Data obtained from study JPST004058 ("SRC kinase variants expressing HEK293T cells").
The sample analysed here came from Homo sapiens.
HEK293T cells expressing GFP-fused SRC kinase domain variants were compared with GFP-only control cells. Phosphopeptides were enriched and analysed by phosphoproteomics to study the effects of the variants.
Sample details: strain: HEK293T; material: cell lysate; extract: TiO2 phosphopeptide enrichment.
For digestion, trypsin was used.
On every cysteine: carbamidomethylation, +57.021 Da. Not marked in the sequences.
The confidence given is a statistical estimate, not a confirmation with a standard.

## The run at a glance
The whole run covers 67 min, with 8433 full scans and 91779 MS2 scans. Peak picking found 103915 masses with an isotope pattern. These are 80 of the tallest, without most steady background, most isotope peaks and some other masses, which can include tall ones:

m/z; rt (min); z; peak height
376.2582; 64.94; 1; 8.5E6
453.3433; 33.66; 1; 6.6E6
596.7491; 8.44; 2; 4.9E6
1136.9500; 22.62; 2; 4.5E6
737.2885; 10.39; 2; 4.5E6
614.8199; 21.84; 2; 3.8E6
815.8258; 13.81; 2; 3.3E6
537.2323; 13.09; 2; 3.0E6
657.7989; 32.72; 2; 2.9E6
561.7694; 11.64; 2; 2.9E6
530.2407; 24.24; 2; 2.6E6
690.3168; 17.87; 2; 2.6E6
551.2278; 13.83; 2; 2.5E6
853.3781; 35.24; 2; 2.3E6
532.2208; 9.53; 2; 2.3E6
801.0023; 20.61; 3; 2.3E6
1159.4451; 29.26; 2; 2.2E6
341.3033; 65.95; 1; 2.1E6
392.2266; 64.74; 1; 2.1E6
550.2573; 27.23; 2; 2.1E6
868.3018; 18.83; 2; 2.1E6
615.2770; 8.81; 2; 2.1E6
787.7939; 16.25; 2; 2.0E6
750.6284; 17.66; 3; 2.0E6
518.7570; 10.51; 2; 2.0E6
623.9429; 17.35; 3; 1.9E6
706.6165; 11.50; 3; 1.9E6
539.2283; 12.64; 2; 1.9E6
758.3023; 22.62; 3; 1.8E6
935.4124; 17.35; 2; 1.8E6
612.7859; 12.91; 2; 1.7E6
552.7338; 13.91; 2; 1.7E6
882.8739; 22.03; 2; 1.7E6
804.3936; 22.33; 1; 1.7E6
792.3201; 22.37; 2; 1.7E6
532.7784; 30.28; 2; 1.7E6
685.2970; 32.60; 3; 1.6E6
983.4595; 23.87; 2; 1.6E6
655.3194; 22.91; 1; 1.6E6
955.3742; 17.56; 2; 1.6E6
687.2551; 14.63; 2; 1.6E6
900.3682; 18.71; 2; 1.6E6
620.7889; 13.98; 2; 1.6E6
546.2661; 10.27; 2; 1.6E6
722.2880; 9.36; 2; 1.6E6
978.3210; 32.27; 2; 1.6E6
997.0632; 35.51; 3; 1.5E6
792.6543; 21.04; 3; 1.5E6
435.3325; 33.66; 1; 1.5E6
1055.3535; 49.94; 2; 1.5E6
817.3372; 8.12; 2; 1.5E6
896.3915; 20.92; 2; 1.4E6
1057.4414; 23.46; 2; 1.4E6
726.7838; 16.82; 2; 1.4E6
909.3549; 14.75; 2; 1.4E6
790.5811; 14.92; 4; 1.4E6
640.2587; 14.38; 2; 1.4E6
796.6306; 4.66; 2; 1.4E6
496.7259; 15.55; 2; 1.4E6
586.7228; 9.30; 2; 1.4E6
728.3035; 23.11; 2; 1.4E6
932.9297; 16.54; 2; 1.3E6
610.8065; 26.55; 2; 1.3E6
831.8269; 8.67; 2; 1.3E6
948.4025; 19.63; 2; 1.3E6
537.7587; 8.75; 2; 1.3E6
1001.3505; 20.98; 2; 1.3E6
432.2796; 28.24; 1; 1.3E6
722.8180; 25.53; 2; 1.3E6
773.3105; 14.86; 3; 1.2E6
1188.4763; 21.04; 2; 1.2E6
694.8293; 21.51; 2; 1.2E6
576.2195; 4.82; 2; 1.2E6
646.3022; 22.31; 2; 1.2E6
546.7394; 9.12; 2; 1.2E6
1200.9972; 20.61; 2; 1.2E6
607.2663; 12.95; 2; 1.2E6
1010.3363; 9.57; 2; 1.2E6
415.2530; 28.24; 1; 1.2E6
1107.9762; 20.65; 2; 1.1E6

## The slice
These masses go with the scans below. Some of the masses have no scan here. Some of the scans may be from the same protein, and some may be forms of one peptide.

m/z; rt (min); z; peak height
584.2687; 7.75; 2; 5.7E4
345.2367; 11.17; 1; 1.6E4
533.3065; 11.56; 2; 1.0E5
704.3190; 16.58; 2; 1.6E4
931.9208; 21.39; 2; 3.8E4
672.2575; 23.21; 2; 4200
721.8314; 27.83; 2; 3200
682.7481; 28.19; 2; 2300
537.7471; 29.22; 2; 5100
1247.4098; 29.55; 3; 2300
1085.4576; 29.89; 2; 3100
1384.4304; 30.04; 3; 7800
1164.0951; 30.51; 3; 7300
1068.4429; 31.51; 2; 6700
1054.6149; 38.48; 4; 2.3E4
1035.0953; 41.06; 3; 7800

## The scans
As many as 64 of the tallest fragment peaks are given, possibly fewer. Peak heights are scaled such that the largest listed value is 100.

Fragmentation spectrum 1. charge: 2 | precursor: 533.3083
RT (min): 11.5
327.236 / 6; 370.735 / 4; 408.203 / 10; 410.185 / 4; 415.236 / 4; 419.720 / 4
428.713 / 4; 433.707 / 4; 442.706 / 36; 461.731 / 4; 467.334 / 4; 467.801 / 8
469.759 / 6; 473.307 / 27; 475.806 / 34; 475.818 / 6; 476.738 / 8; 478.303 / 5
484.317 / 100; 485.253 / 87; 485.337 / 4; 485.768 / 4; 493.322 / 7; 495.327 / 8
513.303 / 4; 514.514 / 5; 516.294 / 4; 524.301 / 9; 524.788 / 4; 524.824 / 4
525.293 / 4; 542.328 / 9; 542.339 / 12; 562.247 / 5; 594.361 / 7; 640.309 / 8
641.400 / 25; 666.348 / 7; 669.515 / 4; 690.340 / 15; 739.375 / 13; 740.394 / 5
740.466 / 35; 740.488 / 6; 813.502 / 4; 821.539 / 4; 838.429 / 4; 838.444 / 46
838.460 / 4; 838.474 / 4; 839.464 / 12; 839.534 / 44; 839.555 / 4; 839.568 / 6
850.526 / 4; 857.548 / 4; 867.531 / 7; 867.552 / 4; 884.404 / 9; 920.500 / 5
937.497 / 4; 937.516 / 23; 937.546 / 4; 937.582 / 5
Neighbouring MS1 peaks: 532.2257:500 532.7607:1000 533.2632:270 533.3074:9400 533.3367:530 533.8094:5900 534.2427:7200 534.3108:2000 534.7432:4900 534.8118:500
Interpreted peaks:
* 473.307 = y_4
* 640.309 = y_5
* 739.375 = y_6
* 838.444 = y_7
* 419.720 = y_7^2+
* 937.516 = y_8
* 327.236 = b_3
* 542.328 = y_5-H3PO4
* 641.400 = y_6-H3PO4
* 740.466 = y_7-H3PO4
* 370.735 = y_7-H3PO4^2+
* 839.534 = y_8-H3PO4
* 920.500 = y_8-NH3
* 495.327 = b_5-H3PO4
* 821.539 = b_8-H3PO4
* 484.317 = precursor-H3PO4^2+
* 524.301 = precursor-H2O^2+
* 524.788 = precursor-NH3^2+
* 525.293 = precursor-NH3^2+ 13C
ID: KVVVS[+79.9663]PTKK 99%
Source protein: Nucleolin (NCL, P19338)

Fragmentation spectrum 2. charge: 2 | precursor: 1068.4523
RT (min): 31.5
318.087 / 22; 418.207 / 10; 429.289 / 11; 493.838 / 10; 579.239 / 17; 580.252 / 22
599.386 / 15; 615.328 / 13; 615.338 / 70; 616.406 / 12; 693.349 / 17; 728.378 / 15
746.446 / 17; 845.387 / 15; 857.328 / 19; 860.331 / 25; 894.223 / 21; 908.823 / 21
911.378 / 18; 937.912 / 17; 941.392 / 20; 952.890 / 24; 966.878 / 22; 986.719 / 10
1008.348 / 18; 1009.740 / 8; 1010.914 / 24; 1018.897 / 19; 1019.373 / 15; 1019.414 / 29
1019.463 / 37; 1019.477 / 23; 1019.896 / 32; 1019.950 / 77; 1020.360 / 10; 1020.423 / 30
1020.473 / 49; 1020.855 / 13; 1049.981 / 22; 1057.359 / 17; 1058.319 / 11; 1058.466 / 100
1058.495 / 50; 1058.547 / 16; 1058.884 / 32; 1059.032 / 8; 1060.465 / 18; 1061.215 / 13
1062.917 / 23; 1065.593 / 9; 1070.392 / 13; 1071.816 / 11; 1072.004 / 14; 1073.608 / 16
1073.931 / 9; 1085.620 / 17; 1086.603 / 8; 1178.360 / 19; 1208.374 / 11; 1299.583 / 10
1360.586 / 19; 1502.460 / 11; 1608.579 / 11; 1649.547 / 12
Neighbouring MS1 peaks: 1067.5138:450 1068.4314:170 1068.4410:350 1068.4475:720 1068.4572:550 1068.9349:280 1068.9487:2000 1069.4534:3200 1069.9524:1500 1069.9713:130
Interpreted peaks: -
ID: none found

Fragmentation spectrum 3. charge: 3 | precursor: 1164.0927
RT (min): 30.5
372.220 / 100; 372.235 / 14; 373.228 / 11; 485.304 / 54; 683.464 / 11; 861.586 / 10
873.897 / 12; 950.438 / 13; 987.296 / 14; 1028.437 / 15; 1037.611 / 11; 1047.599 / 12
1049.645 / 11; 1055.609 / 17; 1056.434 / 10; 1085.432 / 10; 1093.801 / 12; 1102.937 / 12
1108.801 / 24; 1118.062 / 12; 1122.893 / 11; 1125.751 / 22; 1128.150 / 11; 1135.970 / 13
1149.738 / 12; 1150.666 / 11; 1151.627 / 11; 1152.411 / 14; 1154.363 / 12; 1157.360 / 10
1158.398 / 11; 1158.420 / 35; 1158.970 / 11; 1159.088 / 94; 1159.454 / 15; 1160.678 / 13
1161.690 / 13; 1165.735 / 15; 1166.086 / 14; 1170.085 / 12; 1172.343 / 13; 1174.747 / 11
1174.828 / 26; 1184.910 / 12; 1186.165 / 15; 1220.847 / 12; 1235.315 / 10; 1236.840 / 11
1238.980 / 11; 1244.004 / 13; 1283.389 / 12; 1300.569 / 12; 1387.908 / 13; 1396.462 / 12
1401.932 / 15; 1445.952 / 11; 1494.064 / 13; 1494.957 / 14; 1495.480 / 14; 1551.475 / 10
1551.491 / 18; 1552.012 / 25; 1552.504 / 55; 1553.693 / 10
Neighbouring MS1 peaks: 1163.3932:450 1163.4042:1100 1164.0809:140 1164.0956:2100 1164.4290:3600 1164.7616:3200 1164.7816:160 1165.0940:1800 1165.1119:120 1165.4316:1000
Interpreted peaks:
* 372.220 = y_3
* 485.304 = y_4
* 1238.980 = y_21^2+
ID: EVEEDS[+79.9663]EDEEM[+15.9949]SEDEEDDSS[+79.9663]GEEVVIPQK selected as M+1 10% or EVEEDS[+79.9663]EDEEM[+15.9949]SEDEEDDS[+79.9663]SGEEVVIPQK selected as M+1 10% or EVEEDSEDEEM[+15.9949]SEDEEDDS[+79.9663]S[+79.9663]GEEVVIPQK selected as M+1 10% or EVEEDS[+79.9663]EDEEM[+15.9949]S[+79.9663]EDEEDDSSGEEVVIPQK selected as M+1 5% or anything else 65%
Positional isomers that this scan does not fully resolve.
Source protein: Nucleolin (NCL, P19338), if the peptide is right

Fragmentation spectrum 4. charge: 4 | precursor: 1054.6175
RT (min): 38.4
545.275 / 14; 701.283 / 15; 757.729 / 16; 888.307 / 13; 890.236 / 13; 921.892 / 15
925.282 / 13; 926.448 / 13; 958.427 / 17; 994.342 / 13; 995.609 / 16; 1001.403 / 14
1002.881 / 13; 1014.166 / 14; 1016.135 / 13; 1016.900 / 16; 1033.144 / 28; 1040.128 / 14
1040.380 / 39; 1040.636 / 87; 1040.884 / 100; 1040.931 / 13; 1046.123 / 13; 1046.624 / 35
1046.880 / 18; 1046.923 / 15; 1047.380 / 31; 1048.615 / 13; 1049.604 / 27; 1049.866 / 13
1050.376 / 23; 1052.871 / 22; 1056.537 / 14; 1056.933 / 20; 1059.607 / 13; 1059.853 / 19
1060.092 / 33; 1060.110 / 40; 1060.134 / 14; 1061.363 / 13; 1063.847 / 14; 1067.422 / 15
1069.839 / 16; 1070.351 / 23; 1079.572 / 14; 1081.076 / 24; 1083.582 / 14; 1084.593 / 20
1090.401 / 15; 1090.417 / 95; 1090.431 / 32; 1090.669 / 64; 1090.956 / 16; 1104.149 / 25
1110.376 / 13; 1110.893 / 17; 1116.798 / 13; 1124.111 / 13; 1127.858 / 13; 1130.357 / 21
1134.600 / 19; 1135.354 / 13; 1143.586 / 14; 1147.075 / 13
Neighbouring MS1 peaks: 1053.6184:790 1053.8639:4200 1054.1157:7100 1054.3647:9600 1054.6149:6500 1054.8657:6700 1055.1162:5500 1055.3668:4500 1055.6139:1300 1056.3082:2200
Interpreted peaks: -
ID: unassigned

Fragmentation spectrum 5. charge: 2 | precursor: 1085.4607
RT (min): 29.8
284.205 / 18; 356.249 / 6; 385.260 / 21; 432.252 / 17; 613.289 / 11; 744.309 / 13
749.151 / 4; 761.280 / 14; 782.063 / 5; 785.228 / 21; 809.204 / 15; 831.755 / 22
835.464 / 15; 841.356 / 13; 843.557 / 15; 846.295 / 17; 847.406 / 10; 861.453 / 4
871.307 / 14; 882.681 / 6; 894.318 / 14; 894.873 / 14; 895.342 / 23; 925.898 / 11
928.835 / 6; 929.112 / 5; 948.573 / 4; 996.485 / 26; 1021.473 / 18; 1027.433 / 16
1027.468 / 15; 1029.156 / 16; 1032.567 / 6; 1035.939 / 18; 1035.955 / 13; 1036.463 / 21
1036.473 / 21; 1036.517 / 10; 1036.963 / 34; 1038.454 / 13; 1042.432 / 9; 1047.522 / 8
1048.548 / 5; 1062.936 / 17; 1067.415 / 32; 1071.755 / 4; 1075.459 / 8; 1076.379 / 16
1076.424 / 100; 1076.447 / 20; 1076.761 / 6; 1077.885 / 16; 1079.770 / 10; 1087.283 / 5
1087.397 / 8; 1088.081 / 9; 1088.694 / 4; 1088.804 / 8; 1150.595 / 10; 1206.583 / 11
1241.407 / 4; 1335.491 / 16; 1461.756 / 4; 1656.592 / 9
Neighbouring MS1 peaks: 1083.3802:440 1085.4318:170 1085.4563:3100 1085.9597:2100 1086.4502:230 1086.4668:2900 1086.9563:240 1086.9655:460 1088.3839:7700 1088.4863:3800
Interpreted peaks:
* 432.252 = y_3
* 841.356 = y_6
* 894.318 = y_14^2+
* 835.464 = b_8
* 1047.522 = b_10
* 894.873 = y_15-H3PO4^2+
* 1036.473 = precursor-H3PO4^2+
* 1076.447 = precursor-H2O^2+
ID: ALVVPEPEPDS[+79.9663]DS[+79.9663]NQERK 90%
Source protein: E3 ubiquitin-protein ligase BRE1A (RNF20, Q5VTR2)

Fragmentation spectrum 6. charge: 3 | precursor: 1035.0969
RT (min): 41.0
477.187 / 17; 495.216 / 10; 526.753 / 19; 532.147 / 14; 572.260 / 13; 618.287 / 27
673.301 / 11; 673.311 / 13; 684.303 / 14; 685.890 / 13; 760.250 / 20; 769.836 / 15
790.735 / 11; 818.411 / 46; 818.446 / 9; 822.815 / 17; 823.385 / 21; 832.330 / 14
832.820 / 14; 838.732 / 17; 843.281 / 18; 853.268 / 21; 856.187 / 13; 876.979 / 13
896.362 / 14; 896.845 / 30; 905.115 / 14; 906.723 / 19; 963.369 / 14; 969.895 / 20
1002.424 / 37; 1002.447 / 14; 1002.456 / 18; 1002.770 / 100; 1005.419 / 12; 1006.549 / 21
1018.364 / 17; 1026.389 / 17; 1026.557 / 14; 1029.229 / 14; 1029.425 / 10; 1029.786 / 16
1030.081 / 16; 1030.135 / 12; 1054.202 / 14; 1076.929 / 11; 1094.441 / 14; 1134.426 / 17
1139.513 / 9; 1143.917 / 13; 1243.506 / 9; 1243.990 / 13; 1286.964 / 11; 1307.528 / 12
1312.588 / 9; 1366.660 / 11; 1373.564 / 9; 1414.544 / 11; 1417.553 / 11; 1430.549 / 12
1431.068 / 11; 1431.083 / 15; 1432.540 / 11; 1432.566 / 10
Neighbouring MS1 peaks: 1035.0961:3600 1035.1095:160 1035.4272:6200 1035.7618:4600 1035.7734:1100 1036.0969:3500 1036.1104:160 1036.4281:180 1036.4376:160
Interpreted peaks:
* 618.287 = y_5
* 818.411 = y_7
* 526.753 = y_9^2+
* 1312.588 = y_11
* 1094.441 = y_18^2+
* 1373.564 = y_23^2+
* 1431.068 = y_24^2+
* 673.301 = b_6
* 684.303 = b_12^2+
* 896.362 = b_15^2+
* 1026.389 = b_17^2+
* 1243.506 = b_21^2+
* 1307.528 = b_22^2+
* 1430.549 = b_24^2+
* 822.815 = b_14-H2O^2+
* 1134.426 = b_19-H2O^2+
* 1002.424 = precursor-H3PO4^3+
* 1029.425 = precursor-NH3^3+
ID: LEDSEVRSVAS[+79.9663]NQS[+79.9663]EMEFSSLQDMPK 35% or LEDSEVRS[+79.9663]VASNQS[+79.9663]EMEFSSLQDMPK 20% or LEDSEVRS[+79.9663]VAS[+79.9663]NQSEMEFSSLQDMPK 10% or LEDS[+79.9663]EVRSVASNQS[+79.9663]EMEFSSLQDMPK 5% or anything else 30%
Positional isomers that this scan does not fully resolve.
Source protein: Cell cycle and apoptosis regulator protein 2 (CCAR2, Q8N163), if the peptide is right

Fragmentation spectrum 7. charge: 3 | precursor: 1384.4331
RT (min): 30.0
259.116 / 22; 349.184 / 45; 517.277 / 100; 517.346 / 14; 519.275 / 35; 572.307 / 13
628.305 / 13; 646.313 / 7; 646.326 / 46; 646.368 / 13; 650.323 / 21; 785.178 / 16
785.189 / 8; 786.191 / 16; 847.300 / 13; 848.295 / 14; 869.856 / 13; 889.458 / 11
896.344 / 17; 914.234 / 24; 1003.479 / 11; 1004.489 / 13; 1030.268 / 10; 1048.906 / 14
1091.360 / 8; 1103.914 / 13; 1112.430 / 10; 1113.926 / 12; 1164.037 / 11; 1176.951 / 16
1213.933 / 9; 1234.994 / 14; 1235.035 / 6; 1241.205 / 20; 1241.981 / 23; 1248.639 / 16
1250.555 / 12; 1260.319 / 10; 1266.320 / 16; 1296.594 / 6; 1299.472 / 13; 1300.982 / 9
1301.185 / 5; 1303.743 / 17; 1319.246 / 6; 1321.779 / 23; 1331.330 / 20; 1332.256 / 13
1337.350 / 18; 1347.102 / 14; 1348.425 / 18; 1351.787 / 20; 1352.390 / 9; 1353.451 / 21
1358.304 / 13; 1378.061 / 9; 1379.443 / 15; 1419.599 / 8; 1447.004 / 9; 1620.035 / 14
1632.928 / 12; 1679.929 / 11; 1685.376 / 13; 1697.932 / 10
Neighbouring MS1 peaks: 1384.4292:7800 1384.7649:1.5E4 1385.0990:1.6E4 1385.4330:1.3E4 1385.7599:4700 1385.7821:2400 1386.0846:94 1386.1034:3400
Interpreted peaks:
* 349.184 = y_3
* 517.277 = y_5
* 646.326 = y_6
* 1003.479 = y_9
* 1112.430 = y_19^2+
* 1176.951 = y_20^2+
* 1447.004 = y_24^2+
* 785.189 = b_6
* 914.234 = b_7
* 628.305 = y_6-H2O
* 1103.914 = y_19-NH3^2+
* 1351.787 = precursor-H3PO4^3+
* 1004.489 = y_9 13C
ID: EDS[+79.9663]DEEEDDDS[+79.9663]EEDEEDDEDEDEDEDEIEPAAMK 90%
Source protein: Nucleolin (NCL, P19338)

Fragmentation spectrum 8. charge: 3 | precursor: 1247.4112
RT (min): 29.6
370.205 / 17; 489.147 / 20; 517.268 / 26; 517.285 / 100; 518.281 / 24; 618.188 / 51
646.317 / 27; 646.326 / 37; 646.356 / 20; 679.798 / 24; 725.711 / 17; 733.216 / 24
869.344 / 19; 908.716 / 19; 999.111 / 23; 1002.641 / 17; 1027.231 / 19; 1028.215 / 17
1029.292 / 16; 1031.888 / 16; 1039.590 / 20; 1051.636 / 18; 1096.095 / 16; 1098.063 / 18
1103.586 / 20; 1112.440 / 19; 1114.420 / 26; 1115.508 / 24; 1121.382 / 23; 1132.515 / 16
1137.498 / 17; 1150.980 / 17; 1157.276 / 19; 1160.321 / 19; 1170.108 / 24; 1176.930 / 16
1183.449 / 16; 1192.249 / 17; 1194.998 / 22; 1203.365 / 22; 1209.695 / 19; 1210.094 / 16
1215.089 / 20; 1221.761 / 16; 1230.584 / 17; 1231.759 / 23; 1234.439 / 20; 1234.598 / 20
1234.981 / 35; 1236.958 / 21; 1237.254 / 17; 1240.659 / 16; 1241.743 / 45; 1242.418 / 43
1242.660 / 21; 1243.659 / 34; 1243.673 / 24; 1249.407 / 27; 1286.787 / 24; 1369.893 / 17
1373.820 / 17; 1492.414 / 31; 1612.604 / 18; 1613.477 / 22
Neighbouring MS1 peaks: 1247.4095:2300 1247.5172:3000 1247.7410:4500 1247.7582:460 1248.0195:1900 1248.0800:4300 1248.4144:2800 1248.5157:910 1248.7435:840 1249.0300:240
Against scan 7, this peptide measures about 411.07 Da lighter. Shared peaks include scan 7's y_5, y_6 and y_20^2+.
Interpreted peaks:
* 517.285 = y_5
* 646.326 = y_6
* 1132.515 = y_10
* 1176.930 = y_20^2+
* 1234.439 = y_21^2+
* 618.188 = b_5
* 733.216 = b_6
* 1115.508 = y_10-NH3
* 679.798 = y_12-H2O^2+
* 1241.743 = precursor-NH3^3+
* 489.147 = internal-EEDD
ID: DEEEDDDS[+79.9663]EEDEEDDEDEDEDEDEIEPAAMK 60% or anything else 40%
Source protein: Nucleolin (NCL, P19338), if the peptide is right

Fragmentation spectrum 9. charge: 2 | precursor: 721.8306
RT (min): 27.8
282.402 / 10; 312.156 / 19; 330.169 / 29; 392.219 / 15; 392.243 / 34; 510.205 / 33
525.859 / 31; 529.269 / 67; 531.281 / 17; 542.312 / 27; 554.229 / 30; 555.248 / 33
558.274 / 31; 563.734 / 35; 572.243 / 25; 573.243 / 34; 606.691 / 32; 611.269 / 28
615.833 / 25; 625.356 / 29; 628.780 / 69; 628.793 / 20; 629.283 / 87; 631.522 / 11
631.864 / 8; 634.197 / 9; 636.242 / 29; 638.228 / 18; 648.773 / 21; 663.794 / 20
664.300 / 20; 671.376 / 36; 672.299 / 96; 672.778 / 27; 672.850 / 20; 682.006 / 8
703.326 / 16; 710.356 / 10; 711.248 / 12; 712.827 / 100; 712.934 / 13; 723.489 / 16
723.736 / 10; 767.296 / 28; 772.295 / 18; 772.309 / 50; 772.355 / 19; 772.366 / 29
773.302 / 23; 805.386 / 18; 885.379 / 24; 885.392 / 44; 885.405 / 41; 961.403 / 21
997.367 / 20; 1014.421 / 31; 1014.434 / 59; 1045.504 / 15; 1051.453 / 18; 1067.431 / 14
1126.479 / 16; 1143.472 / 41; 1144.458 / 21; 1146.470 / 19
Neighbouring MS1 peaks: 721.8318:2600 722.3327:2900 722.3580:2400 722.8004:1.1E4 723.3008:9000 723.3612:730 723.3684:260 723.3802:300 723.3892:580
Interpreted peaks:
* 392.219 = y_4
* 529.269 = y_5
* 772.309 = y_6
* 885.392 = y_7
* 1014.434 = y_8
* 1143.472 = y_9
* 572.243 = y_9^2+
* 628.780 = y_10^2+
* 672.299 = y_11^2+
* 558.274 = b_5
* 1051.453 = b_8
* 648.773 = b_11^2+
* 563.734 = y_9-NH3^2+
* 663.794 = y_11-NH3^2+
* 672.850 = precursor-H3PO4^2+
* 712.827 = precursor-H2O^2+
* 312.156 = internal-SLE-H2O
* 330.169 = internal-SLE
* 629.283 = y_10^2+ 13C
* 664.300 = y_11-NH3^2+ 13C
ID: VSLEEIY[+79.9663]HGSTK 99%
Source protein: DnaJ homolog subfamily B member 5 (DNAJB5, O75953)

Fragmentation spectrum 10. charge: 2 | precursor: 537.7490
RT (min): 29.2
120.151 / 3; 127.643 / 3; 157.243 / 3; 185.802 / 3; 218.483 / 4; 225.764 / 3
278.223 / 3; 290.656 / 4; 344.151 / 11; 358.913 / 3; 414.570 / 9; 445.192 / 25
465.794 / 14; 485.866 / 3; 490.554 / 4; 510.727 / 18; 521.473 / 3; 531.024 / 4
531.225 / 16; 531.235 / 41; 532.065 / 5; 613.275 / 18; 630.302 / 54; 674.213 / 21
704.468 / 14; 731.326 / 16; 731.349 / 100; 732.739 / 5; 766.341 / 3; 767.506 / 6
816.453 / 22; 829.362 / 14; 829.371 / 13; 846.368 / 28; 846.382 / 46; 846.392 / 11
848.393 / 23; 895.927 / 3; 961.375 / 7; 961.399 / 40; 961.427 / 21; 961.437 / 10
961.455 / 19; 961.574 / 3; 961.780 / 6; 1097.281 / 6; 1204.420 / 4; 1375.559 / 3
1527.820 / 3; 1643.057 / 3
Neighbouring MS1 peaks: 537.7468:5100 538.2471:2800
Interpreted peaks:
* 531.235 = y_3
* 630.302 = y_4
* 731.349 = y_5
* 846.382 = y_6
* 961.399 = y_7
* 344.151 = b_3
* 445.192 = b_4
* 613.275 = y_4-NH3
* 829.362 = y_6-NH3
ID: LDDTVY[+79.9663]LR 99%
Source protein: FAST kinase domain-containing protein 2, mitochondrial (FASTKD2, Q9NYY8)

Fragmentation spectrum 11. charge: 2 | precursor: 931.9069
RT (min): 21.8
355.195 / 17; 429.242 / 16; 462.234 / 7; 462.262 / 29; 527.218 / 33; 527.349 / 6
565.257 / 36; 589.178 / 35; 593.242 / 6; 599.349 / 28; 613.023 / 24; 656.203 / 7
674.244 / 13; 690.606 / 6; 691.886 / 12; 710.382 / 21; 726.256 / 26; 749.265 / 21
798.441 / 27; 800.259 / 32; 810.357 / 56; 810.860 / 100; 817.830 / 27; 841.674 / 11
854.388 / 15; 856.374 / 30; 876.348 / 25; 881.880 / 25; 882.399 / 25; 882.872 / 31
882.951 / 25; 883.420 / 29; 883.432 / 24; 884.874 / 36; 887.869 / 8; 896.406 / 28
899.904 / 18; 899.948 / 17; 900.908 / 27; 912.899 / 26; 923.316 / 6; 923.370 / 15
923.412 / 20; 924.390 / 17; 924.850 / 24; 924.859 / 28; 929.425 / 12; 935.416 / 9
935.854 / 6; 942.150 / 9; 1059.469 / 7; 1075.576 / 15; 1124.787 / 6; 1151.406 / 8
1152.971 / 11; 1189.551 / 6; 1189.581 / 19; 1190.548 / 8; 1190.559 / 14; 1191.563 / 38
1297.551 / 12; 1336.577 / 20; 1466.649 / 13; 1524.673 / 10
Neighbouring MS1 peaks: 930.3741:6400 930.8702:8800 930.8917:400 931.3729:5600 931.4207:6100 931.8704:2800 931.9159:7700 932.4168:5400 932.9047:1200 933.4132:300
Interpreted peaks:
* 429.242 = y_4
* 599.349 = y_6
* 1189.551 = y_11
* 1336.577 = y_12
* 810.357 = y_15^2+
* 527.218 = b_6
* 674.244 = b_7
* 355.195 = y_3-NH3
* 887.869 = y_17-NH3^2+
* 899.904 = precursor-CH4SO^2+
* 810.860 = y_15^2+ 13C
* 1190.548 = y_11 13C
ID: AGDPGEM[+15.9949]PQS[+79.9663]PTGLGQPK 85% or anything else 15%
Source protein: Bromodomain adjacent to zinc finger domain protein 2A (BAZ2A, Q9UIF9)

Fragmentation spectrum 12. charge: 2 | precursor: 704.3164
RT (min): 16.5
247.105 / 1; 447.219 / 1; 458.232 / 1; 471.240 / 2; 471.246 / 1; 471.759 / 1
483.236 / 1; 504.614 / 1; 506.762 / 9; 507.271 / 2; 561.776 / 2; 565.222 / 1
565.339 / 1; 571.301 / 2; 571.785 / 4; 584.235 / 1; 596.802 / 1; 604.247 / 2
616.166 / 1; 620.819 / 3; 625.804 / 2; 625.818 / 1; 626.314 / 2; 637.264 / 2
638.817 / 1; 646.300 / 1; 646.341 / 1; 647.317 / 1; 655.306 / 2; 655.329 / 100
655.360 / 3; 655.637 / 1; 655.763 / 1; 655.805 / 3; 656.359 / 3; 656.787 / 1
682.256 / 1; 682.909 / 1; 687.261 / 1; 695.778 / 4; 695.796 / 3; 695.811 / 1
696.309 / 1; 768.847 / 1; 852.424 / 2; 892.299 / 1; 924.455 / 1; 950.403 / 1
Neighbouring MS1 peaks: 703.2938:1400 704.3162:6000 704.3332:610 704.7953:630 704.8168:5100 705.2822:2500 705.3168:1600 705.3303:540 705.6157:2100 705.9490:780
Interpreted peaks:
* 458.232 = y_4
* 471.246 = y_8^2+
* 506.762 = y_9^2+
* 620.819 = y_11^2+
* 950.403 = b_8
* 924.455 = y_8-NH3
* 696.309 = b_7-H3PO4
* 852.424 = b_8-H3PO4
* 655.329 = precursor-H3PO4^2+
* 695.811 = precursor-NH3^2+
ID: S[+79.9663]VEAPTERPGER 90%
Source protein: Gem-associated protein 8 (GEMIN8, Q9NWZ8)

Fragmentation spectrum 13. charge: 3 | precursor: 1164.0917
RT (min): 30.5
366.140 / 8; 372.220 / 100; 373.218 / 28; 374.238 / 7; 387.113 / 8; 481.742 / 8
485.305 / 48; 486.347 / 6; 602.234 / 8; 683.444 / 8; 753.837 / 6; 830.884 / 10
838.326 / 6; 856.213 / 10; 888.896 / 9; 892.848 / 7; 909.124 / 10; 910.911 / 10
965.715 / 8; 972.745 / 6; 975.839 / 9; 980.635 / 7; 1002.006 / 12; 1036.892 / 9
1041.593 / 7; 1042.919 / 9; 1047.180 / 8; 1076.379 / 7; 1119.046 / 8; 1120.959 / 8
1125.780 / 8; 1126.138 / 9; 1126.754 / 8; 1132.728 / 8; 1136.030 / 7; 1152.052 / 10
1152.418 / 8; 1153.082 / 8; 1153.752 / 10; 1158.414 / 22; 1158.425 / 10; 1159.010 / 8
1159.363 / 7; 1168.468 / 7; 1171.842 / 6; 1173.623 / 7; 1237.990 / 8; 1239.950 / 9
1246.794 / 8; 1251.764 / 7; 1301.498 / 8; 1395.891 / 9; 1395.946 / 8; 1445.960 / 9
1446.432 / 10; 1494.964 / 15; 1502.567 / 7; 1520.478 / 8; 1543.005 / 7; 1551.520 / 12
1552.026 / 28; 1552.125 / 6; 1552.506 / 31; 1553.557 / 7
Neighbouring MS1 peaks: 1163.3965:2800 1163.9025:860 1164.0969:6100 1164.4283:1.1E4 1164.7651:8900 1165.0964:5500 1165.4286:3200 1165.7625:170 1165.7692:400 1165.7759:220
Interpreted peaks:
* 372.220 = y_3
* 485.305 = y_4
* 683.444 = y_6
* 1076.379 = y_18^2+
* 602.234 = b_5
ID: EVEEDSEDEEM[+15.9949]SEDEEDDS[+79.9663]S[+79.9663]GEEVVIPQK selected as M+1 20% or EVEEDS[+79.9663]EDEEM[+15.9949]SEDEEDDSS[+79.9663]GEEVVIPQK selected as M+1 10% or EVEEDS[+79.9663]EDEEM[+15.9949]SEDEEDDS[+79.9663]SGEEVVIPQK selected as M+1 10% or EVEEDSEDEEM[+15.9949]S[+79.9663]EDEEDDSS[+79.9663]GEEVVIPQK selected as M+1 5% or anything else 55%
Positional isomers that this scan does not fully resolve.
Source protein: Nucleolin (NCL, P19338), if the peptide is right

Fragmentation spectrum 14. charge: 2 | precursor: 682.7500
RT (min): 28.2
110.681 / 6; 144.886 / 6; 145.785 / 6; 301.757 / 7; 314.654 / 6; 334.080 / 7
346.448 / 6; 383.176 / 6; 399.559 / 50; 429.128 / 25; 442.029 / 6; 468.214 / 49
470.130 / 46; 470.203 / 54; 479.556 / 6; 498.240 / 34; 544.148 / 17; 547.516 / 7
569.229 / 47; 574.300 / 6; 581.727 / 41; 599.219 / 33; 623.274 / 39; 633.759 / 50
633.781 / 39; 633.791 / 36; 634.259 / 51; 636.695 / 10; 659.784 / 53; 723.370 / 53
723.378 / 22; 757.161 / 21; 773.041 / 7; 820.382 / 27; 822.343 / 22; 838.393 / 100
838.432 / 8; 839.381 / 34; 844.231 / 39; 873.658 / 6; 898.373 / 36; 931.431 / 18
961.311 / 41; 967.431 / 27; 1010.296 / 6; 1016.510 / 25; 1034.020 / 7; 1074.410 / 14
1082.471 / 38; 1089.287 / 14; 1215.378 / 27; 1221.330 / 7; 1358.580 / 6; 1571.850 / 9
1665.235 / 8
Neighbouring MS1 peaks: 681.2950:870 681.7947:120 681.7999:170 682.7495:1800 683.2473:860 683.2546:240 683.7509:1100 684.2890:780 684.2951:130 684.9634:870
Interpreted peaks:
* 723.370 = y_6
* 838.393 = y_7
* 967.431 = y_8
* 1082.471 = y_9
* 757.161 = b_6
* 820.382 = y_7-H2O
* 429.128 = b_4-H3PO4
* 544.148 = b_5-H3PO4
* 633.759 = precursor-H3PO4^2+
* 634.259 = precursor-H3PO4^2+ 13C
ID: DS[+79.9663]DEDDNSFLK 99%
Source protein: LIM domain and actin-binding protein 1 (LIMA1, Q9UHB6)

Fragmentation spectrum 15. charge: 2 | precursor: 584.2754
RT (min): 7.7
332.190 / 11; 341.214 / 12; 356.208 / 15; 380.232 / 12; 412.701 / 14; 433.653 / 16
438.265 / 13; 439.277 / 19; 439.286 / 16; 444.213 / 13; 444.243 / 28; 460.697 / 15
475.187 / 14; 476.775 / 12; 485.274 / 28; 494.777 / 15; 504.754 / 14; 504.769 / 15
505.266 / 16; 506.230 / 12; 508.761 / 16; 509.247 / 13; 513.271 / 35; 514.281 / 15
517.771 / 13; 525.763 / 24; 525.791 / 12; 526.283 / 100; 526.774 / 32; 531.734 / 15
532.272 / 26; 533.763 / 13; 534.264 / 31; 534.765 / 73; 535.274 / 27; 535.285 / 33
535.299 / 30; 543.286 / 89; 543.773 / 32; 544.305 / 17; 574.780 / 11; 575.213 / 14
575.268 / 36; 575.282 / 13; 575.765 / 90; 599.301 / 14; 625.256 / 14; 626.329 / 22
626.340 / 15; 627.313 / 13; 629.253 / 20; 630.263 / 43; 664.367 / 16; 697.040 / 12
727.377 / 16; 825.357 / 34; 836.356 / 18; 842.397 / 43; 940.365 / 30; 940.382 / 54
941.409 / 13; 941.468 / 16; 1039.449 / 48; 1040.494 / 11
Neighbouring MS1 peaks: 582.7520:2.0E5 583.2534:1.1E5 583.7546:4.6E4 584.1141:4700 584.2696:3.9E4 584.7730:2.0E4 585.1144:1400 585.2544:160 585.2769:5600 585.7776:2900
Interpreted peaks:
* 332.190 = y_3
* 543.286 = y_5
* 825.357 = y_7
* 940.382 = y_8
* 1039.449 = y_9
* 444.243 = b_4
* 625.256 = b_5
* 836.356 = b_7
* 626.329 = y_6-H3PO4
* 727.377 = y_7-H3PO4
* 842.397 = y_8-H3PO4
* 941.468 = y_9-H3PO4
* 535.285 = precursor-H3PO4^2+
* 575.268 = precursor-H2O^2+
* 575.765 = precursor-NH3^2+
ID: KVDTT[+79.9663]PNQGK 98%
Source protein: Ribosome-binding protein 1 (RRBP1, Q9P2E9)

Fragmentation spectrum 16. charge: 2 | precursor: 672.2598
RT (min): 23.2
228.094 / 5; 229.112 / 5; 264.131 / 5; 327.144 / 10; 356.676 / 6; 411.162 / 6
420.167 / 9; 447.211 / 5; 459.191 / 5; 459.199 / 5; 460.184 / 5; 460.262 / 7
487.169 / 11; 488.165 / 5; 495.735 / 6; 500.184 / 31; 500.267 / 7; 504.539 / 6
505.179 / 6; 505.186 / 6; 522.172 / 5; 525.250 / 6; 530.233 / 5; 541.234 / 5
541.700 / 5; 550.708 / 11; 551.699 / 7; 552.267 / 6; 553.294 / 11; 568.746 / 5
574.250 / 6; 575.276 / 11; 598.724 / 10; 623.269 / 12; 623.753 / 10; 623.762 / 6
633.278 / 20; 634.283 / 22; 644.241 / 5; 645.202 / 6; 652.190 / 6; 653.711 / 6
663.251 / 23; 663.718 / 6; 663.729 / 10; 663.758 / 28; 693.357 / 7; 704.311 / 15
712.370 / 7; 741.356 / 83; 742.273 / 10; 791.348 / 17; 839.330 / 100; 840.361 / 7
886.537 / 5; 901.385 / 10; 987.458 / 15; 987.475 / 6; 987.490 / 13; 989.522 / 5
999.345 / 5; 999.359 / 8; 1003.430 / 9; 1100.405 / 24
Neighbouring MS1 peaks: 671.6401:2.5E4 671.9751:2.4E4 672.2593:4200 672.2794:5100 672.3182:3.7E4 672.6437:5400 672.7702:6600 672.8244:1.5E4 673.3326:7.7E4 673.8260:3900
Interpreted peaks:
* 575.276 = y_5
* 742.273 = y_6
* 839.330 = y_7
* 420.167 = y_7^2+
* 999.359 = y_8
* 500.184 = y_8^2+
* 1100.405 = y_9
* 550.708 = y_9^2+
* 505.186 = b_4
* 741.356 = y_7-H3PO4
* 411.162 = y_7-H2O^2+
* 901.385 = y_8-H3PO4
* 541.700 = y_9-H2O^2+
* 327.144 = b_3-H2O
* 623.269 = precursor-H3PO4^2+
* 663.251 = precursor-H2O^2+
* 663.758 = precursor-H2O^2+ 13C
ID: GWTCPS[+79.9663]PDSTR 90% or GWTCPSPDS[+79.9663]TR 5%
Positional isomers that this scan does not fully resolve.
Source protein: Bromodomain adjacent to zinc finger domain protein 2A (BAZ2A, Q9UIF9)

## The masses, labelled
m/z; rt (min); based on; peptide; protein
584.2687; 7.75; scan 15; KVDTT[+79.9663]PNQGK; RRBP1
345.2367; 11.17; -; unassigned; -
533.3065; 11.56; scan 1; KVVVS[+79.9663]PTKK; NCL
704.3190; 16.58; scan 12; S[+79.9663]VEAPTERPGER; GEMIN8
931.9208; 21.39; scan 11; AGDPGEM[+15.9949]PQS[+79.9663]PTGLGQPK; BAZ2A
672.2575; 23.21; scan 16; GWTCPS[+79.9663]PDSTR (site uncertain); BAZ2A
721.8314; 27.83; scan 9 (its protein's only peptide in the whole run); VSLEEIY[+79.9663]HGSTK; DNAJB5 (rests on one peptide)
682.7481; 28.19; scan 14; DS[+79.9663]DEDDNSFLK; LIMA1
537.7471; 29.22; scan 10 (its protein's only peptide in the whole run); LDDTVY[+79.9663]LR; FASTKD2 (rests on one peptide)
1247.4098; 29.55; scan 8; DEEEDDDS[+79.9663]EEDEEDDEDEDEDEDEIEPAAMK (uncertain); NCL, if the peptide is right
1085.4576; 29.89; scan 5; ALVVPEPEPDS[+79.9663]DS[+79.9663]NQERK; RNF20
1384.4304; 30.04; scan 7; EDS[+79.9663]DEEEDDDS[+79.9663]EEDEEDDEDEDEDEDEIEPAAMK; NCL
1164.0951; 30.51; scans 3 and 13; EVEEDSEDEEM[+15.9949]SEDEEDDS[+79.9663]S[+79.9663]GEEVVIPQK selected as M+1 (only a guess); NCL, if the peptide is right
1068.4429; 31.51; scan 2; unassigned; -
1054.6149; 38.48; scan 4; unassigned; -
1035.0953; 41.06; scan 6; LEDSEVRSVAS[+79.9663]NQS[+79.9663]EMEFSSLQDMPK (only a guess); CCAR2, if the peptide is right

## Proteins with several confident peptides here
- Scans 1 and 7: 2 peptides of Nucleolin (NCL, P19338). These scans cover residues 63-71 and 143-176 of its 710 residues. Scans 3, 8 and 13 may belong here too.
- Scans 11 and 16: 2 peptides of Bromodomain adjacent to zinc finger domain protein 2A (BAZ2A, Q9UIF9). These scans cover residues 1388-1405 and 1537-1547 of its 1905 residues.